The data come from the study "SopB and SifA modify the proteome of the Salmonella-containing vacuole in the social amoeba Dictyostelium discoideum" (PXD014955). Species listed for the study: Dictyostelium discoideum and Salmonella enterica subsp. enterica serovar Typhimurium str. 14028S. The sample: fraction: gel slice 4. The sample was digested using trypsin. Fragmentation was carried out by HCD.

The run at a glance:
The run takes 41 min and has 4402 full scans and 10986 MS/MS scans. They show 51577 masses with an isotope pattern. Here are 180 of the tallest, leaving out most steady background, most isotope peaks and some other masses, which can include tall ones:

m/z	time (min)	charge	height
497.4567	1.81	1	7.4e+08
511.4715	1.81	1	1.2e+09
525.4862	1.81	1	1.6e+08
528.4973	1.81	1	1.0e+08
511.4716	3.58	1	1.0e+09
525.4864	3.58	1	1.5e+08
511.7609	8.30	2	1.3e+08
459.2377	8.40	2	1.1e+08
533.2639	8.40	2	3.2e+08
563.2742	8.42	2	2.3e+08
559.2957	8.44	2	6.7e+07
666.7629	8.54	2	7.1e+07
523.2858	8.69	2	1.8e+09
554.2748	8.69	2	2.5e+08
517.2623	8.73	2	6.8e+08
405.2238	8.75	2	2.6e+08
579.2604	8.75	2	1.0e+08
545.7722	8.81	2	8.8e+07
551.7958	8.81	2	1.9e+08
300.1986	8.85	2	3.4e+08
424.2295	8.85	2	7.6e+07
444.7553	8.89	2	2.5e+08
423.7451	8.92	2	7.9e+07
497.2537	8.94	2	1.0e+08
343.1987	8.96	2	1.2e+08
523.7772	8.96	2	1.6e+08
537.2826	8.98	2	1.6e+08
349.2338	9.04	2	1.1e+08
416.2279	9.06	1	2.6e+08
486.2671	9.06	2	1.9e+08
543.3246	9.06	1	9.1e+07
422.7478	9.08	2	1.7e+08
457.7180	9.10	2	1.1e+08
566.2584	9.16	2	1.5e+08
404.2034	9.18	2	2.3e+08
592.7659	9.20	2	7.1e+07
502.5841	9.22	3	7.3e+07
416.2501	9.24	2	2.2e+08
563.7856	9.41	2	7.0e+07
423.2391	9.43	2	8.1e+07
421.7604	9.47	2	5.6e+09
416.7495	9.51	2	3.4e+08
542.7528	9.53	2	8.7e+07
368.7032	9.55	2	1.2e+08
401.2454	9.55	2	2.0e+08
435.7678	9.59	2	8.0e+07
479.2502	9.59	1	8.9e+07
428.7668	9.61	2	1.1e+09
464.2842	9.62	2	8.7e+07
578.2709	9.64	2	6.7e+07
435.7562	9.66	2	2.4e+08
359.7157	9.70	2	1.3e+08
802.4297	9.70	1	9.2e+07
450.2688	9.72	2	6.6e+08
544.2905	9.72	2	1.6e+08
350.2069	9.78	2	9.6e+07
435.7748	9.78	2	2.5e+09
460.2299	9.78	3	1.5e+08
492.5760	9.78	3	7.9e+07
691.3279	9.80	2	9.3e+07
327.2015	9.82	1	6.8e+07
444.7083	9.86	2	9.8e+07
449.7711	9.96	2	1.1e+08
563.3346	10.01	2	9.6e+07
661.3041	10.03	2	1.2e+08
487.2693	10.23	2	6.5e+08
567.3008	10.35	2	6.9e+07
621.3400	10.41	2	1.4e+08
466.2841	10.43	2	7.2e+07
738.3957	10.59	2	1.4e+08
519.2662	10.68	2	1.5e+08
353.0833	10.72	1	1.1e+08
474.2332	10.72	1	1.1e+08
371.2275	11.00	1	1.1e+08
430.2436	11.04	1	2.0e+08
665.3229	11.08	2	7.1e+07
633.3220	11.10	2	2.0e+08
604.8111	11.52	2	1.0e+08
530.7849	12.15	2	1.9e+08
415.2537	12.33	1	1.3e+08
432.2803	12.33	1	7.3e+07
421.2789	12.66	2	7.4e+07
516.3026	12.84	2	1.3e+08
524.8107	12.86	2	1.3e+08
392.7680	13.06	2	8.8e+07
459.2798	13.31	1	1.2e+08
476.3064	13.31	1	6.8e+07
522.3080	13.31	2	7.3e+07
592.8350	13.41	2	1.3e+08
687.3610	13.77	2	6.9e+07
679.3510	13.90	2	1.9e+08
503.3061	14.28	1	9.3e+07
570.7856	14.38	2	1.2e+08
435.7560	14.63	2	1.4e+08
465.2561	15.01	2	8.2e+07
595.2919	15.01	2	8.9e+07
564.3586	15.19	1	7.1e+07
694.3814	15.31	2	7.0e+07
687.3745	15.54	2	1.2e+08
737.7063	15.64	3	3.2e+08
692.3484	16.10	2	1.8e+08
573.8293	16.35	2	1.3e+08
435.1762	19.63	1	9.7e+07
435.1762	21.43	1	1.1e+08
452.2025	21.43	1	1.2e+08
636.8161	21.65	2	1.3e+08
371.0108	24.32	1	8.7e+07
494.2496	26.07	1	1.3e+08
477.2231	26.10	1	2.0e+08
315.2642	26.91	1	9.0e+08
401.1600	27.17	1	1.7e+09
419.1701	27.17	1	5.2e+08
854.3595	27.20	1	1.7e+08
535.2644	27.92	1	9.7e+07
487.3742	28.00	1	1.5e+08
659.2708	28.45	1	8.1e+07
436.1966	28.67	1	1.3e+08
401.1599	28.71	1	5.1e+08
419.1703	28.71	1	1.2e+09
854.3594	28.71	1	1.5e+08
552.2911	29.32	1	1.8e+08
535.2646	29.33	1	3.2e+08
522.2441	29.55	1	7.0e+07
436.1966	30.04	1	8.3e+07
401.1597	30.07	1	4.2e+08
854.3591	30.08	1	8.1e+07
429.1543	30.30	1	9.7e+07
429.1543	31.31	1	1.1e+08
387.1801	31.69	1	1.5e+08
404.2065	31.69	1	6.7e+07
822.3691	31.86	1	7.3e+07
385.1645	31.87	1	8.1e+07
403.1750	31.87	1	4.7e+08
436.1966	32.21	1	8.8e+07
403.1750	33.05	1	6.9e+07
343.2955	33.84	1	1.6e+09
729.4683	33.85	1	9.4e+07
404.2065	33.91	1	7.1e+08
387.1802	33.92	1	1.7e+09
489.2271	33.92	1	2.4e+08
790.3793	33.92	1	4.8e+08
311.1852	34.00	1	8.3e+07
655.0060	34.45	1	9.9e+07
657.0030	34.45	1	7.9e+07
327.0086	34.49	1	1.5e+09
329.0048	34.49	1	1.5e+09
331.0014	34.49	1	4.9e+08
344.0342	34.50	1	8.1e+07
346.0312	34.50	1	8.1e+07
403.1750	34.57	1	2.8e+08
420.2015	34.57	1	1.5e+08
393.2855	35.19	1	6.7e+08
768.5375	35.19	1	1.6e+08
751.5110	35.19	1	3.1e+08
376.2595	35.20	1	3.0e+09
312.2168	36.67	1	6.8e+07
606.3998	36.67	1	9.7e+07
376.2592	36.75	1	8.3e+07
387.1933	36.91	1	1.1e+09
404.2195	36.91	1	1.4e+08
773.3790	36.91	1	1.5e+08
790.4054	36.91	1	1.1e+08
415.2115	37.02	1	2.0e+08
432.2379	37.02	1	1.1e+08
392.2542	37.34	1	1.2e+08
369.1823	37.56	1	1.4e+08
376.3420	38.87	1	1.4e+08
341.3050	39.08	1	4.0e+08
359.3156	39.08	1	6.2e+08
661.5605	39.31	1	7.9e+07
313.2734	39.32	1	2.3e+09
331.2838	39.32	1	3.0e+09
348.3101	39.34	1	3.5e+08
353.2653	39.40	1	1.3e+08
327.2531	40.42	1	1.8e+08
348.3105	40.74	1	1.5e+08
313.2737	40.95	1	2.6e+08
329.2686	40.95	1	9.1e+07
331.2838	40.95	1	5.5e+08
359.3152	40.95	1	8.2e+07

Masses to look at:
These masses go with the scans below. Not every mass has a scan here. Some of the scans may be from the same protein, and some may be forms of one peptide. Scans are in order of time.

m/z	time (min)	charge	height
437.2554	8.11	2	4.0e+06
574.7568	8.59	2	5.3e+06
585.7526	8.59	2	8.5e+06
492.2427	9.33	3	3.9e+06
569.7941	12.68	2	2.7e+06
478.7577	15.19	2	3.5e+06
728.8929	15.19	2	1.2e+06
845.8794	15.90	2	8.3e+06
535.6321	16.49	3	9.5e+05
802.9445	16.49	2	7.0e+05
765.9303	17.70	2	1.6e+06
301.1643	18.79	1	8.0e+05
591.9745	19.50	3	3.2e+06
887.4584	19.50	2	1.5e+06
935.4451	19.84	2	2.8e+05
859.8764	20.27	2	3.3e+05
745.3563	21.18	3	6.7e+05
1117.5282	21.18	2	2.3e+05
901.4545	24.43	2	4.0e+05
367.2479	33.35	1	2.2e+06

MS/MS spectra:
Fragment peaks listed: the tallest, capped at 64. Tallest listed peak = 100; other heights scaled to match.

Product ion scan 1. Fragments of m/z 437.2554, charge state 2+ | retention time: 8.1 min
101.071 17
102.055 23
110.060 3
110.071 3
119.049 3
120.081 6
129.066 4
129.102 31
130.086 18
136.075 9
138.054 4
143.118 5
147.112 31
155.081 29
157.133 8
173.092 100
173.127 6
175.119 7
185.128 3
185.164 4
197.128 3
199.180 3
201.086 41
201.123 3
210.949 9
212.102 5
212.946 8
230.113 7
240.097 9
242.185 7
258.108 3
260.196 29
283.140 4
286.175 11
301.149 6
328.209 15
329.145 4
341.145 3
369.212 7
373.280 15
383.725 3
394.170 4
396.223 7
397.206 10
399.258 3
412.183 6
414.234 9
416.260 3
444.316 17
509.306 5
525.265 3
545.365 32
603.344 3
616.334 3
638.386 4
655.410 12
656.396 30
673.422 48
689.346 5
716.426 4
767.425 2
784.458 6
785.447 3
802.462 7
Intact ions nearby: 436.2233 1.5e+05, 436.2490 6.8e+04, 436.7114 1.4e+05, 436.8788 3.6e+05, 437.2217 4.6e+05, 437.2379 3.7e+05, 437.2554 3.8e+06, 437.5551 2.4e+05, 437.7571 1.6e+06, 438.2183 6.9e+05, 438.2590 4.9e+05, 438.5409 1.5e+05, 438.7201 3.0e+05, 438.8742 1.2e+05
Peaks accounted for:
mz,ion
101.071,imm(Q)
102.055,imm(E)
129.102,y1-H2O
130.086,y1-NH3
147.112,y1
157.133,AL-CO internal
173.092,a2
185.128,AL internal
201.086,b2
212.102,QT-H2O internal
230.113,QT internal
240.097,EQ-H2O internal
242.185,y2-H2O
258.108,EQ internal
260.196,y2
286.175,TAL internal
301.149,a3
328.209,y6-H2O++
329.145,b3
373.280,y3
399.258,TALL internal
412.183,b4-H2O
414.234,QTAL internal
444.316,y4
545.365,y5
655.410,y6-H2O
656.396,y6-NH3
673.422,y6
784.458,y7-H2O
802.462,y7
Leading candidate: AEQTALLK
Est. probability: 99%
Next best: none in contention
From: Myb domain-containing protein (DDB_G0278179, Q54YL9)

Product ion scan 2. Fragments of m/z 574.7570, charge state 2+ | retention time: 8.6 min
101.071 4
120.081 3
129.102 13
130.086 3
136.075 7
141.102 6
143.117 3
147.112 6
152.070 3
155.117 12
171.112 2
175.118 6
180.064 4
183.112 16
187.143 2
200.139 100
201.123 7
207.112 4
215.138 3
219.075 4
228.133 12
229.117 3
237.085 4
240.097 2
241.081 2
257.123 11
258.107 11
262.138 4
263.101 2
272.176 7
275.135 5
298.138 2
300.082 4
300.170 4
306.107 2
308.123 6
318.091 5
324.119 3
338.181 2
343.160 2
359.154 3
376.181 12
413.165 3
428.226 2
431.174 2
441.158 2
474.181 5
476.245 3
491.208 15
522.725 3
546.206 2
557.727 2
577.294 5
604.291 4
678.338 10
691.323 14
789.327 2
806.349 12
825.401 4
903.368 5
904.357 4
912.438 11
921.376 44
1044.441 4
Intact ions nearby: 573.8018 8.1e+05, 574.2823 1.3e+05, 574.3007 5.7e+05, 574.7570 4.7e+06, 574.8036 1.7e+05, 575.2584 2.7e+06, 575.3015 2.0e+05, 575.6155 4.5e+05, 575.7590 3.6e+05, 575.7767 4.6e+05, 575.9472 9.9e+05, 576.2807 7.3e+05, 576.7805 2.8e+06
Peaks accounted for:
mz,ion
129.102,y1-H2O
130.086,y1-NH3
147.112,y1
183.112,SI-H2O internal
200.139,a2
201.123,SI internal
228.133,b2
229.117,ID internal
262.138,y2
300.082,DDS-H2O internal
318.091,DDS internal
343.160,b3
359.154,y3-NH3
376.181,y3
431.174,IDDS internal
441.158,b4-NH3
474.181,y4-NH3
491.208,y4
604.291,y5
691.323,y6
789.327,y7-NH3
806.349,y7
903.368,y8-H2O
904.357,y8-NH3
921.376,y8
Leading candidate: NIDDSIDNDK
Est. probability: 99%
Next best: none in contention
From: Polyadenylate-binding protein 1-A (pabpc1A, Q54BM2)

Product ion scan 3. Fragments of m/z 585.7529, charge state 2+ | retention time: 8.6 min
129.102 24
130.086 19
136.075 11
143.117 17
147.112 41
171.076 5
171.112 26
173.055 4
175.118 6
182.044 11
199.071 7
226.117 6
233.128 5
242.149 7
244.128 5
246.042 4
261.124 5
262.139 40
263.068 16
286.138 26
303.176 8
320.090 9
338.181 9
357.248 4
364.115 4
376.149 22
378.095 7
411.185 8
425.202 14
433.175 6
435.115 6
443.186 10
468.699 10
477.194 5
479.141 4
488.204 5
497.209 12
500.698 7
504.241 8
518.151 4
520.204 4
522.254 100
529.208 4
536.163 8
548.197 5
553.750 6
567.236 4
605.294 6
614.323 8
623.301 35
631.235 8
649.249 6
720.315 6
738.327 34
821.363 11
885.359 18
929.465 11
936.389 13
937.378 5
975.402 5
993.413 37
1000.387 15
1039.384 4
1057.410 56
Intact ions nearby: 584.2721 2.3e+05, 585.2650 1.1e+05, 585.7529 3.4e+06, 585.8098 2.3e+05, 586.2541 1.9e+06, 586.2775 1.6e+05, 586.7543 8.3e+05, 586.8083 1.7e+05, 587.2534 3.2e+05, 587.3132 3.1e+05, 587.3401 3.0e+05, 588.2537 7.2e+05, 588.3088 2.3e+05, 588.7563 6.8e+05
Peaks accounted for:
mz,ion
129.102,y1-H2O
130.086,y1-NH3
136.075,imm(Y)
143.117,a2
147.112,y1
171.112,b2
173.055,GD internal
233.128,PY-CO internal
244.128,y2-H2O
261.124,PY internal
262.139,y2
263.068,DM[Oxidation] internal
286.138,b3
320.090,GDM[Oxidation] internal
364.115,M[Oxidation]DT internal
376.149,PYD internal
378.095,DM[Oxidation]D internal
411.185,y7-CH4SO++
425.202,y3
433.175,b4
435.115,GDM[Oxidation]D internal
443.186,y7++
468.699,y8-CH4SO++
477.194,DTPY internal
479.141,DM[Oxidation]DT internal
497.209,y9-CH4SO++
500.698,y8++
504.241,y4-H2O
520.204,y9-H2O++
522.254,y4
529.208,y9++
548.197,b5
553.750,prec-CH4SO++
605.294,y5-H2O
623.301,y5
631.235,b6-H2O
649.249,b6
720.315,y6-H2O
738.327,y6
821.363,y7-CH4SO
885.359,y7
936.389,y8-CH4SO
993.413,y9-CH4SO
1000.387,y8
1057.410,y9
Leading candidate: LGDM[Oxidation]DTPYDK
Est. probability: 99%
Next best: none in contention
From: Myb domain-containing protein (DDB_G0278179, Q54YL9)

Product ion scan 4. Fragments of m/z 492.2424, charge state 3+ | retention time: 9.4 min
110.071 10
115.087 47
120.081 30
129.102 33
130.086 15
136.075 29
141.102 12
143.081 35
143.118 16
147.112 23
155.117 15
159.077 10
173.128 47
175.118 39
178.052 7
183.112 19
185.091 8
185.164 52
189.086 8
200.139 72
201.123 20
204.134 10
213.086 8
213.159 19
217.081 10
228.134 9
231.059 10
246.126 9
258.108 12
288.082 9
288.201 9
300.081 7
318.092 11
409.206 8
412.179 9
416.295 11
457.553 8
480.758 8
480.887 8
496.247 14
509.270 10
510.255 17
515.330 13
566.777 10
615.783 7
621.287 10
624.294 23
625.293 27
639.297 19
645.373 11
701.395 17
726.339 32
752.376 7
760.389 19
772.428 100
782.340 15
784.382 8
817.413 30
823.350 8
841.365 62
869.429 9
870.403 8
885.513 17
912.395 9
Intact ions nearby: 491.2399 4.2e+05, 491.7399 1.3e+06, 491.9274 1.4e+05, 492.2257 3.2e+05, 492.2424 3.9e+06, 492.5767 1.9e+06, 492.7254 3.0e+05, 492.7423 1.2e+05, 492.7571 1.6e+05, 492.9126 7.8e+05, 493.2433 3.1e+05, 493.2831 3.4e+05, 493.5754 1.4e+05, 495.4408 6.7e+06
Peaks accounted for:
mz,ion
175.118,y1
200.139,a2
228.134,b2
288.201,y2
409.206,y6++
416.295,y3
509.270,y8++
566.777,y9++
615.783,y10-NH3++
624.294,y10++
645.373,y5
817.413,y6
Leading candidate: NIDDSID[Carbamidomethyl]NDKLR
Est. probability: 65%
Next best: NIDD[Carbamidomethyl]SIDNDKLR (prob. 15%); NIDDSIDND[Carbamidomethyl]KLR (prob. 10%); something else (prob. 10%)
From: Polyadenylate-binding protein 1-A (pabpc1A, Q54BM2)

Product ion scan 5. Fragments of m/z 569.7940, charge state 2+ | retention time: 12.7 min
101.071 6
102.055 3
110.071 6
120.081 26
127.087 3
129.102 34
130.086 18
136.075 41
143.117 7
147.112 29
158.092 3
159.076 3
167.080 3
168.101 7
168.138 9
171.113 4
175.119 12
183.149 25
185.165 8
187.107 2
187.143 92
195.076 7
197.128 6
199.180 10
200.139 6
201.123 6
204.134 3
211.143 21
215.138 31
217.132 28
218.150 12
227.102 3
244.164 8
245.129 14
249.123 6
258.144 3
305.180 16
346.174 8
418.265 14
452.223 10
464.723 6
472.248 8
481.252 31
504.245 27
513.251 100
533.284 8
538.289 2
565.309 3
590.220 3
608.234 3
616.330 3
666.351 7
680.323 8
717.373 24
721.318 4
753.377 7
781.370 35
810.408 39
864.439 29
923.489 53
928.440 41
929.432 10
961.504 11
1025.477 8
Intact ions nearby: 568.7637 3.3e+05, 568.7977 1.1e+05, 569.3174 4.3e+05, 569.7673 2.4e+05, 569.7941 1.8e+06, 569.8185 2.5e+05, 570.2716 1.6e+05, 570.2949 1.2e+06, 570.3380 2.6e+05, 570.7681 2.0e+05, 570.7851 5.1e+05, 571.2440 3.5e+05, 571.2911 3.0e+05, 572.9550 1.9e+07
Peaks accounted for:
mz,ion
120.081,imm(F)
129.102,y1-H2O
130.086,y1-NH3
147.112,y1
183.149,a2
200.139,y2-H2O
201.123,y2-NH3
211.143,b2
218.150,y2
258.144,y5-H2O++
305.180,y3
346.174,PFT internal
418.265,y4
464.723,y8++
481.252,y9-CH4SO++
504.245,y9-H2O++
513.251,y9++
533.284,y5
608.234,PFTM[Oxidation]D internal
616.330,y6-CH4SO
680.323,y6
717.373,y7-CH4SO
721.318,b6
781.370,y7
864.439,y8-CH4SO
928.440,y8
Leading candidate: LPFTM[Oxidation]DISAK
Est. probability: 99%
Next best: none in contention
From: Type I phosphodiesterase/nucleotide pyrophosphatase family protein (DDB_G0285897, Q54MJ8)

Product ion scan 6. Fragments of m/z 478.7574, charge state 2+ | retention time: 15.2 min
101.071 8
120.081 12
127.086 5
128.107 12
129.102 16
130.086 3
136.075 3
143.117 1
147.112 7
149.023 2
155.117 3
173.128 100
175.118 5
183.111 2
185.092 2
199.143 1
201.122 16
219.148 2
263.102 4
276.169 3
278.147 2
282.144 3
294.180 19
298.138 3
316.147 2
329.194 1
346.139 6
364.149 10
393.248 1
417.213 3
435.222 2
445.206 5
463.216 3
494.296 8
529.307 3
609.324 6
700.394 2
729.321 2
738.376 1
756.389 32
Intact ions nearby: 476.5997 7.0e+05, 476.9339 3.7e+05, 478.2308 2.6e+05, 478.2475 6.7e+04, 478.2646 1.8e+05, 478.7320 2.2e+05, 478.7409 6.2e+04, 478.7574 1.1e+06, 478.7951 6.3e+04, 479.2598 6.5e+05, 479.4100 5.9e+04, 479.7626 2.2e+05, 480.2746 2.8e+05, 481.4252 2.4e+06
Peaks accounted for:
mz,ion
120.081,imm(F)
129.102,y1-H2O
130.086,y1-NH3
147.112,y1
173.128,a2
183.111,b2-H2O
201.122,b2
263.102,FD internal
276.169,y2-H2O
294.180,y2
298.138,DTV-H2O internal
316.147,DTV internal
346.139,FDT-H2O internal
364.149,FDT internal
393.248,y3
435.222,a4
445.206,b4-H2O
463.216,b4
494.296,y4
609.324,y5
738.376,y6-H2O
756.389,y6
Leading candidate: TVFDTVFK
Est. probability: 99%
Next best: none in contention
From: Type I phosphodiesterase/nucleotide pyrophosphatase family protein (DDB_G0285897, Q54MJ8)

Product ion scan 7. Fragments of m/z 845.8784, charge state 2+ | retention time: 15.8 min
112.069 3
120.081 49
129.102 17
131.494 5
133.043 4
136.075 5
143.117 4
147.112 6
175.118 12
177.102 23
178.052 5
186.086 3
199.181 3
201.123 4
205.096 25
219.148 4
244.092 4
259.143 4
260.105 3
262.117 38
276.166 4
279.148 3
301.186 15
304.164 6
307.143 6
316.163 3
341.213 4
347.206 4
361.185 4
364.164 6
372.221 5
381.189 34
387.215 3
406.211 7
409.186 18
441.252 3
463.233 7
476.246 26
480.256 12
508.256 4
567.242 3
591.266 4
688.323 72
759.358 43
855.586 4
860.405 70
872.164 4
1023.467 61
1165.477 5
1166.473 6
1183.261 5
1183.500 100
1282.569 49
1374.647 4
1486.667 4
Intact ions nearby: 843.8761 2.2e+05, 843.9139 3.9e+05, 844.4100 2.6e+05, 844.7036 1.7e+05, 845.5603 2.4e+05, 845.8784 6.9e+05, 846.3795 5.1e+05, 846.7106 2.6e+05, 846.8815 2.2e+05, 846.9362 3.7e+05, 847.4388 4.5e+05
Peaks accounted for:
mz,ion
120.081,imm(F)
133.043,imm(C(cam))
136.075,imm(Y)
175.118,y1
177.102,a2
205.096,b2
259.143,y2-NH3
260.105,VC[Carbamidomethyl] internal
262.117,b3
276.166,y2
304.164,GFV internal
347.206,y3
381.189,a4
409.186,b4
476.246,y4
480.256,a5
508.256,b5
591.266,y5
688.323,y6
759.358,y7
860.405,y8
1023.467,y9
1165.477,y10-H2O
1166.473,y10-NH3
1183.500,y10
1282.569,y11
1486.667,y13
Leading candidate: GFGFVC[Carbamidomethyl]YTAPDEATR
Est. probability: 99%
Next best: none in contention
From: Polyadenylate-binding protein 1-A (pabpc1A, Q54BM2)

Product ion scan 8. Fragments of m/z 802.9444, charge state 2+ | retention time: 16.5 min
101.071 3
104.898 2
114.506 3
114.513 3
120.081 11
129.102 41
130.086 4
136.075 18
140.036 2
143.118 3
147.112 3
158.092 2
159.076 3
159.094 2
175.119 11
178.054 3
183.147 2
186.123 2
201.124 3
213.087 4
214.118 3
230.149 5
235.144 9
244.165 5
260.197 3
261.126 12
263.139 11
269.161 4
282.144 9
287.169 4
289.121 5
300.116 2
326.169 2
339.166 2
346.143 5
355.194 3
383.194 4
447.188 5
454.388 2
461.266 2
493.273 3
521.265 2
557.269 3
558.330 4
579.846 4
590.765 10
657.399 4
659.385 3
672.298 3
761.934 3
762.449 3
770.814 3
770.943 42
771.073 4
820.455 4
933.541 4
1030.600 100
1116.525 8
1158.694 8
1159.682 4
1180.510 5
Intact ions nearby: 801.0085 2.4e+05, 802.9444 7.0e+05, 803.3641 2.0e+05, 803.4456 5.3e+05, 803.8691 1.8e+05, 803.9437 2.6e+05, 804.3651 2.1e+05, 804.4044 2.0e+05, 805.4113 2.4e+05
Peaks accounted for:
mz,ion
101.071,imm(Q)
136.075,imm(Y)
158.092,y1-NH3
159.076,GT internal
175.119,y1
230.149,TK internal
235.144,YV-CO internal
261.126,a2
263.139,YV internal
269.161,GTK-H2O internal
282.144,b3-CH4SO
287.169,GTK internal
289.121,b2
346.143,b3
447.188,b4
557.269,b5-H2O
558.330,y5
579.846,y10++
657.399,y6
770.943,prec-CH4SO++
820.455,y7
933.541,y8
1030.600,y9
1158.694,y10
Leading candidate: [Formyl]-M[Oxidation]IGTKPLYVALAQR
Est. probability: 85%
Next best: something else (prob. 15%)
From: Polyadenylate-binding protein 1-A (pabpc1A, Q54BM2)

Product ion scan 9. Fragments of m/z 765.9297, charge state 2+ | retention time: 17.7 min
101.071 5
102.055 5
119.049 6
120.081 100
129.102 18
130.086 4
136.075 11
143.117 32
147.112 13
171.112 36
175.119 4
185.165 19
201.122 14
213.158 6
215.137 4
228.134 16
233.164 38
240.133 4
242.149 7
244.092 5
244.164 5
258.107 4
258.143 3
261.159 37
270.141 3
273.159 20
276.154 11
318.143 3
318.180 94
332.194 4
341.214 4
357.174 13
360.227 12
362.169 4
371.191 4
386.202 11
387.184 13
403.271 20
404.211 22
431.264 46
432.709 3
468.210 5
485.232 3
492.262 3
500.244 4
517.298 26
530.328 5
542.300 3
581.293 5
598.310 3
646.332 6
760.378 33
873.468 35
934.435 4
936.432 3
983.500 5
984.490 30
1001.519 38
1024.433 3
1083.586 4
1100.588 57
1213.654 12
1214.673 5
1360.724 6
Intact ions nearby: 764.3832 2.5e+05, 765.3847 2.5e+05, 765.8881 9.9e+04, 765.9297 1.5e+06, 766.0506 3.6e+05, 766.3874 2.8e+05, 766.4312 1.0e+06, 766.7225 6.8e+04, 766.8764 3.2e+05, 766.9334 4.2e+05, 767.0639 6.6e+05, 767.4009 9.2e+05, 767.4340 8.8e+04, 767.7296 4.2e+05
Peaks accounted for:
mz,ion
101.071,imm(Q)
102.055,imm(E)
120.081,imm(F)
129.102,y1-H2O
130.086,y1-NH3
143.117,a2
147.112,y1
171.112,b2
185.165,LV-CO internal
213.158,LV internal
228.134,VQ internal
233.164,FL-CO internal
242.149,QL internal
244.092,NE internal
258.107,QE internal
258.143,y2-H2O
261.159,FL internal
276.154,y2
318.180,b3
341.214,LVQ internal
357.174,LNE internal
360.227,VFL internal
371.191,EIQ internal
386.202,y3-H2O
387.184,y3-NH3
403.271,a4
404.211,y3
431.264,b4
485.232,QLNE internal
492.262,y8-H2O++
517.298,y4
530.328,b5
646.332,y5
760.378,y6
873.468,y7
983.500,y8-H2O
984.490,y8-NH3
1001.519,y8
1100.588,y9
1360.724,y11
Leading candidate: AVFLVQLNEIQEK
Est. probability: 99%
Next best: none in contention
From: Myb domain-containing protein (DDB_G0278179, Q54YL9)

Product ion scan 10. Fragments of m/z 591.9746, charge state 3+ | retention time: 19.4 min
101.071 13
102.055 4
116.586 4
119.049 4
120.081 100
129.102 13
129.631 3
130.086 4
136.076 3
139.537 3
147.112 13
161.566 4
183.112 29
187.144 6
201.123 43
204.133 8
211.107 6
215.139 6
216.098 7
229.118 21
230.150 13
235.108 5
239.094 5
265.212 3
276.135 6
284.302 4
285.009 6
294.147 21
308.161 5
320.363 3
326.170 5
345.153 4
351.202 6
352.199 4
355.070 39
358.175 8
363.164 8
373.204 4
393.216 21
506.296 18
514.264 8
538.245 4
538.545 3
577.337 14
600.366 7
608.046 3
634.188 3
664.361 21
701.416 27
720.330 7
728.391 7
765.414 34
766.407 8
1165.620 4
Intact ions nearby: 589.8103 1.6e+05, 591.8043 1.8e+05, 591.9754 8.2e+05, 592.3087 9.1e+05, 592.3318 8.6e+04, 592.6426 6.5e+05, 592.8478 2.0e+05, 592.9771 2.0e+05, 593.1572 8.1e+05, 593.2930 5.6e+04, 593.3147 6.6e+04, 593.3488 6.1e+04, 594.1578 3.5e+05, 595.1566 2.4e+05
Peaks accounted for:
mz,ion
101.071,imm(Q)
102.055,a1
120.081,imm(F)
129.102,y1-H2O
130.086,y1-NH3
147.112,y1
187.144,TI-CO internal
201.123,a2
211.107,b2-H2O
215.139,TI internal
216.098,SQ internal
229.118,b2
230.150,y2-CH4SO
235.108,FS internal
276.135,y2-H2O
294.147,y2
345.153,FSQ-H2O internal
358.175,b3-H2O
363.164,FSQ internal
373.204,GTIT internal
393.216,y3
506.296,y4
577.337,y5
600.366,y6-CH4SO
664.361,y6
701.416,y7-CH4SO
720.330,b6-H2O
765.414,y7
1165.620,y11-H2O
Leading candidate: EVFSQFGTITSAIVM[Oxidation]K
Est. probability: 99%
Next best: none in contention
From: Polyadenylate-binding protein 1-A (pabpc1A, Q54BM2)

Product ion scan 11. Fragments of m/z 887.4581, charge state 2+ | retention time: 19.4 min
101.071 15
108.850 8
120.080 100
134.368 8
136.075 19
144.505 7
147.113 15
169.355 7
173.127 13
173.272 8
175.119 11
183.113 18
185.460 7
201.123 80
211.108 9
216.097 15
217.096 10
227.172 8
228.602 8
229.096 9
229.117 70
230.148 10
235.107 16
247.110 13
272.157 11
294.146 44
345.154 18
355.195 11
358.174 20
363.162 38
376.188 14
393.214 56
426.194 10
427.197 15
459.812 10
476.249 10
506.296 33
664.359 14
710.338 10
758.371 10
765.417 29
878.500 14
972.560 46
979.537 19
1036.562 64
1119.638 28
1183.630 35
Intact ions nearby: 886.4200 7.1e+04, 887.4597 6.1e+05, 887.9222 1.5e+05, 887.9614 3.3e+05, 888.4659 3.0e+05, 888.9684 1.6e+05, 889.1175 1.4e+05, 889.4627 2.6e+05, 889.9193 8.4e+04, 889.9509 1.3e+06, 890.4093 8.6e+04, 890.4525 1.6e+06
Same neutral mass as scan 10, in a different charge state and at about the same time. Shared peaks include that scan's b2, y1, y2, y3, y4, y6 and y7.
Peaks accounted for:
mz,ion
101.071,imm(Q)
120.080,imm(F)
147.113,y1
201.123,a2
211.108,b2-H2O
216.097,SQ internal
217.096,FS-H2O internal
229.117,b2
230.148,y2-CH4SO
235.107,FS internal
247.110,VM[Oxidation] internal
272.157,GTI internal
294.146,y2
345.154,FSQ-H2O internal
358.174,b3-H2O
363.162,FSQ internal
376.188,b3
393.214,y3
506.296,y4
664.359,y6
765.417,y7
878.500,y8
972.560,y10-CH4SO
979.537,y9
1036.562,y10
1119.638,y11-CH4SO
1183.630,y11
Leading candidate: EVFSQFGTITSAIVM[Oxidation]K
Est. probability: 99%
Next best: none in contention
From: Polyadenylate-binding protein 1-A (pabpc1A, Q54BM2)

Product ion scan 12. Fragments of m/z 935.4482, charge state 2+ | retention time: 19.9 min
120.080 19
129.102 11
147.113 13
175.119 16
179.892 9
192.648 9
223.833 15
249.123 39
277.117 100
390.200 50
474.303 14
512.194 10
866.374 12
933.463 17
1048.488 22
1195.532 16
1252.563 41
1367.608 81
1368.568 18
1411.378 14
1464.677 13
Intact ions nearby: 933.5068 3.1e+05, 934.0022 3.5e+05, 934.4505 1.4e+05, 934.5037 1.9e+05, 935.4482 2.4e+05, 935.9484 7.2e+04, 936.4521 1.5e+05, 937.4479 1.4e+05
Peaks accounted for:
mz,ion
120.080,imm(F)
175.119,y1
249.123,a2
277.117,b2
390.200,b3
474.303,y4
933.463,y8
1048.488,y9
1252.563,y11
1367.608,y12
Leading candidate: EFLIDGFDENSESLVR
Est. probability: 99%
Next best: none in contention
From: Type I phosphodiesterase/nucleotide pyrophosphatase family protein (DDB_G0285897, Q54MJ8)

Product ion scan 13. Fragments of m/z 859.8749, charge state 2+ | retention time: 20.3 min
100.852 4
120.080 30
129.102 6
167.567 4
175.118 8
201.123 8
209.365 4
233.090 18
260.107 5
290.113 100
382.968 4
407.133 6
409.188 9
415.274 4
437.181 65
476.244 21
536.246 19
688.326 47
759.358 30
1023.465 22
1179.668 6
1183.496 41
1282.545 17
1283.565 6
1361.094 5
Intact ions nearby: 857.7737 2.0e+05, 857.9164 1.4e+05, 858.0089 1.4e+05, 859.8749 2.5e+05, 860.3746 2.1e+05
Relative to scan 7, the neutral mass is about 27.99 Da heavier. Recurring here: that scan's y1, y4, y6, y7, y9 and y10. Moved by the same mass: scan 7's b2 to 233.090, b3 to 290.113, b4 to 437.181, b5 to 536.246.
Peaks accounted for:
mz,ion
120.080,imm(F)
175.118,y1
233.090,b2
260.107,VC[Carbamidomethyl] internal
290.113,b3
409.188,a4
437.181,b4
476.244,y4
536.246,b5
688.326,y6
759.358,y7
1023.465,y9
1183.496,y10
Leading candidate: [Formyl]-GFGFVC[Carbamidomethyl]YTAPDEATR
Est. probability: 90%
Next best: none in contention
From: Polyadenylate-binding protein 1-A (pabpc1A, Q54BM2)

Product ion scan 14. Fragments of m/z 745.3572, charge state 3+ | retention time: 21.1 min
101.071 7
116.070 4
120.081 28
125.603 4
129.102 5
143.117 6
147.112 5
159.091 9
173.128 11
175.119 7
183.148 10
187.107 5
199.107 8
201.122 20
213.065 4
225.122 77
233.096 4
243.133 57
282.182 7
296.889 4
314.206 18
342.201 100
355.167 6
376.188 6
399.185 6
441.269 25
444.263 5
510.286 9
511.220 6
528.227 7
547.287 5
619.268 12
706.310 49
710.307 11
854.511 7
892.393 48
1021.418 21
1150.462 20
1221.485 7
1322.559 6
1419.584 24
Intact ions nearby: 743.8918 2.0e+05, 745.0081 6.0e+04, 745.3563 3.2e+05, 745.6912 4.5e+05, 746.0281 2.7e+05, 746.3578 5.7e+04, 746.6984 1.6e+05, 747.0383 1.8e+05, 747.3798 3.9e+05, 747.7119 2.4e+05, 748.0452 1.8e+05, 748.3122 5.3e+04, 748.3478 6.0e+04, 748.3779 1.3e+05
Peaks accounted for:
mz,ion
159.091,imm(W)
173.128,SL-CO internal
175.119,y1
187.107,VS internal
199.107,PT internal
201.122,SL internal
225.122,b2-H2O
243.133,b2
314.206,a3
342.201,b3
376.188,y3
399.185,PTAE internal
441.269,b4
510.286,b5-H2O
511.220,y8++
528.227,PTAEE internal
619.268,y5
706.310,y6
710.307,y12++
892.393,y7
1021.418,y8
1150.462,y9
1221.485,y10
1322.559,y11
1419.584,y12
Leading candidate: [Acetyl]-SLVVSLSSPTAEEWSNENSR
Est. probability: 99%
Next best: none in contention
From: Myb domain-containing protein (DDB_G0278179, Q54YL9)

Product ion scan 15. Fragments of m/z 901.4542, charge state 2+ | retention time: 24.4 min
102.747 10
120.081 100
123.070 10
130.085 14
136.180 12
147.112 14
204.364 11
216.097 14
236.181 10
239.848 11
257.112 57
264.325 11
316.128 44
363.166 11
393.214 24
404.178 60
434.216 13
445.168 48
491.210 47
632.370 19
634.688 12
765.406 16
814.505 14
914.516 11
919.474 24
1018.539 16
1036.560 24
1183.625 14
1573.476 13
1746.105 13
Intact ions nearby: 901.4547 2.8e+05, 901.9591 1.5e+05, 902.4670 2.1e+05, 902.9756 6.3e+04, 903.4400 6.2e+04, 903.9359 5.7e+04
Against scan 10, the neutral mass is about 27.99 Da heavier. Recurring here: scan 10's y1, y3 and y7. Moved by the same mass: that scan's b2 to 257.112.
Peaks accounted for:
mz,ion
120.081,imm(F)
130.085,y1-NH3
147.112,y1
216.097,SQ internal
257.112,b2
363.166,FSQ internal
393.214,y3
404.178,b3
491.210,b4
765.406,y7
1018.539,y10-H2O
1036.560,y10
1183.625,y11
Leading candidate: [Formyl]-EVFSQFGTITSAIVM[Oxidation]K
Est. probability: 90%
Next best: none in contention
From: Polyadenylate-binding protein 1-A (pabpc1A, Q54BM2)

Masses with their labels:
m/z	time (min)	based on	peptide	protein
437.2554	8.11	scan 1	AEQTALLK	Myb domain-containing protein (Q54YL9)
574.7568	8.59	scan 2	NIDDSIDNDK	pabpc1A
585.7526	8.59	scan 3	LGDM[Oxidation]DTPYDK	Myb domain-containing protein (Q54YL9)
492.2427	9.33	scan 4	NIDDSID[Carbamidomethyl]NDKLR (site uncertain)	pabpc1A
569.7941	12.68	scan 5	LPFTM[Oxidation]DISAK	Type I phosphodiesterase/nucleotide pyrophosphatase family protein (Q54MJ8)
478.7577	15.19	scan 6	TVFDTVFK	Type I phosphodiesterase/nucleotide pyrophosphatase family protein (Q54MJ8)
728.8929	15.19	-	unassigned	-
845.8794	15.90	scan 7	GFGFVC[Carbamidomethyl]YTAPDEATR	pabpc1A
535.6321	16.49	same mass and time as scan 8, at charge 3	[Formyl]-M[Oxidation]IGTKPLYVALAQR	pabpc1A
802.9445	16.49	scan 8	[Formyl]-M[Oxidation]IGTKPLYVALAQR	pabpc1A
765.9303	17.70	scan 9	AVFLVQLNEIQEK	Myb domain-containing protein (Q54YL9)
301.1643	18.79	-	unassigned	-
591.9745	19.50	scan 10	EVFSQFGTITSAIVM[Oxidation]K	pabpc1A
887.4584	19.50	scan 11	EVFSQFGTITSAIVM[Oxidation]K	pabpc1A
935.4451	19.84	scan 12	EFLIDGFDENSESLVR	Type I phosphodiesterase/nucleotide pyrophosphatase family protein (Q54MJ8)
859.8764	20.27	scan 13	[Formyl]-GFGFVC[Carbamidomethyl]YTAPDEATR	pabpc1A
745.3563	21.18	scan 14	[Acetyl]-SLVVSLSSPTAEEWSNENSR	Myb domain-containing protein (Q54YL9)
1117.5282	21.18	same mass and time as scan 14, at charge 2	[Acetyl]-SLVVSLSSPTAEEWSNENSR	Myb domain-containing protein (Q54YL9)
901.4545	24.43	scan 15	[Formyl]-EVFSQFGTITSAIVM[Oxidation]K	pabpc1A
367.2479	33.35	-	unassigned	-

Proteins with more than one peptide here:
- Scans 1, 3, 9 and 14: 4 peptides of Myb domain-containing protein (DDB_G0278179, Q54YL9). These scans cover residues 2-21, 210-219, 348-355 and 407-419 of its 634 residues.
- Scans 2, 4, 7, 8, 10, 11, 13 and 15: 5 peptides of Polyadenylate-binding protein 1-A (pabpc1A, Q54BM2). These scans cover residues 290-317, 326-340 and 349-362 of its 565 residues.
- Scans 5, 6 and 12: 3 peptides of Type I phosphodiesterase/nucleotide pyrophosphatase family protein (DDB_G0285897, Q54MJ8). These scans cover residues 98-113 and 301-318 of its 566 residues.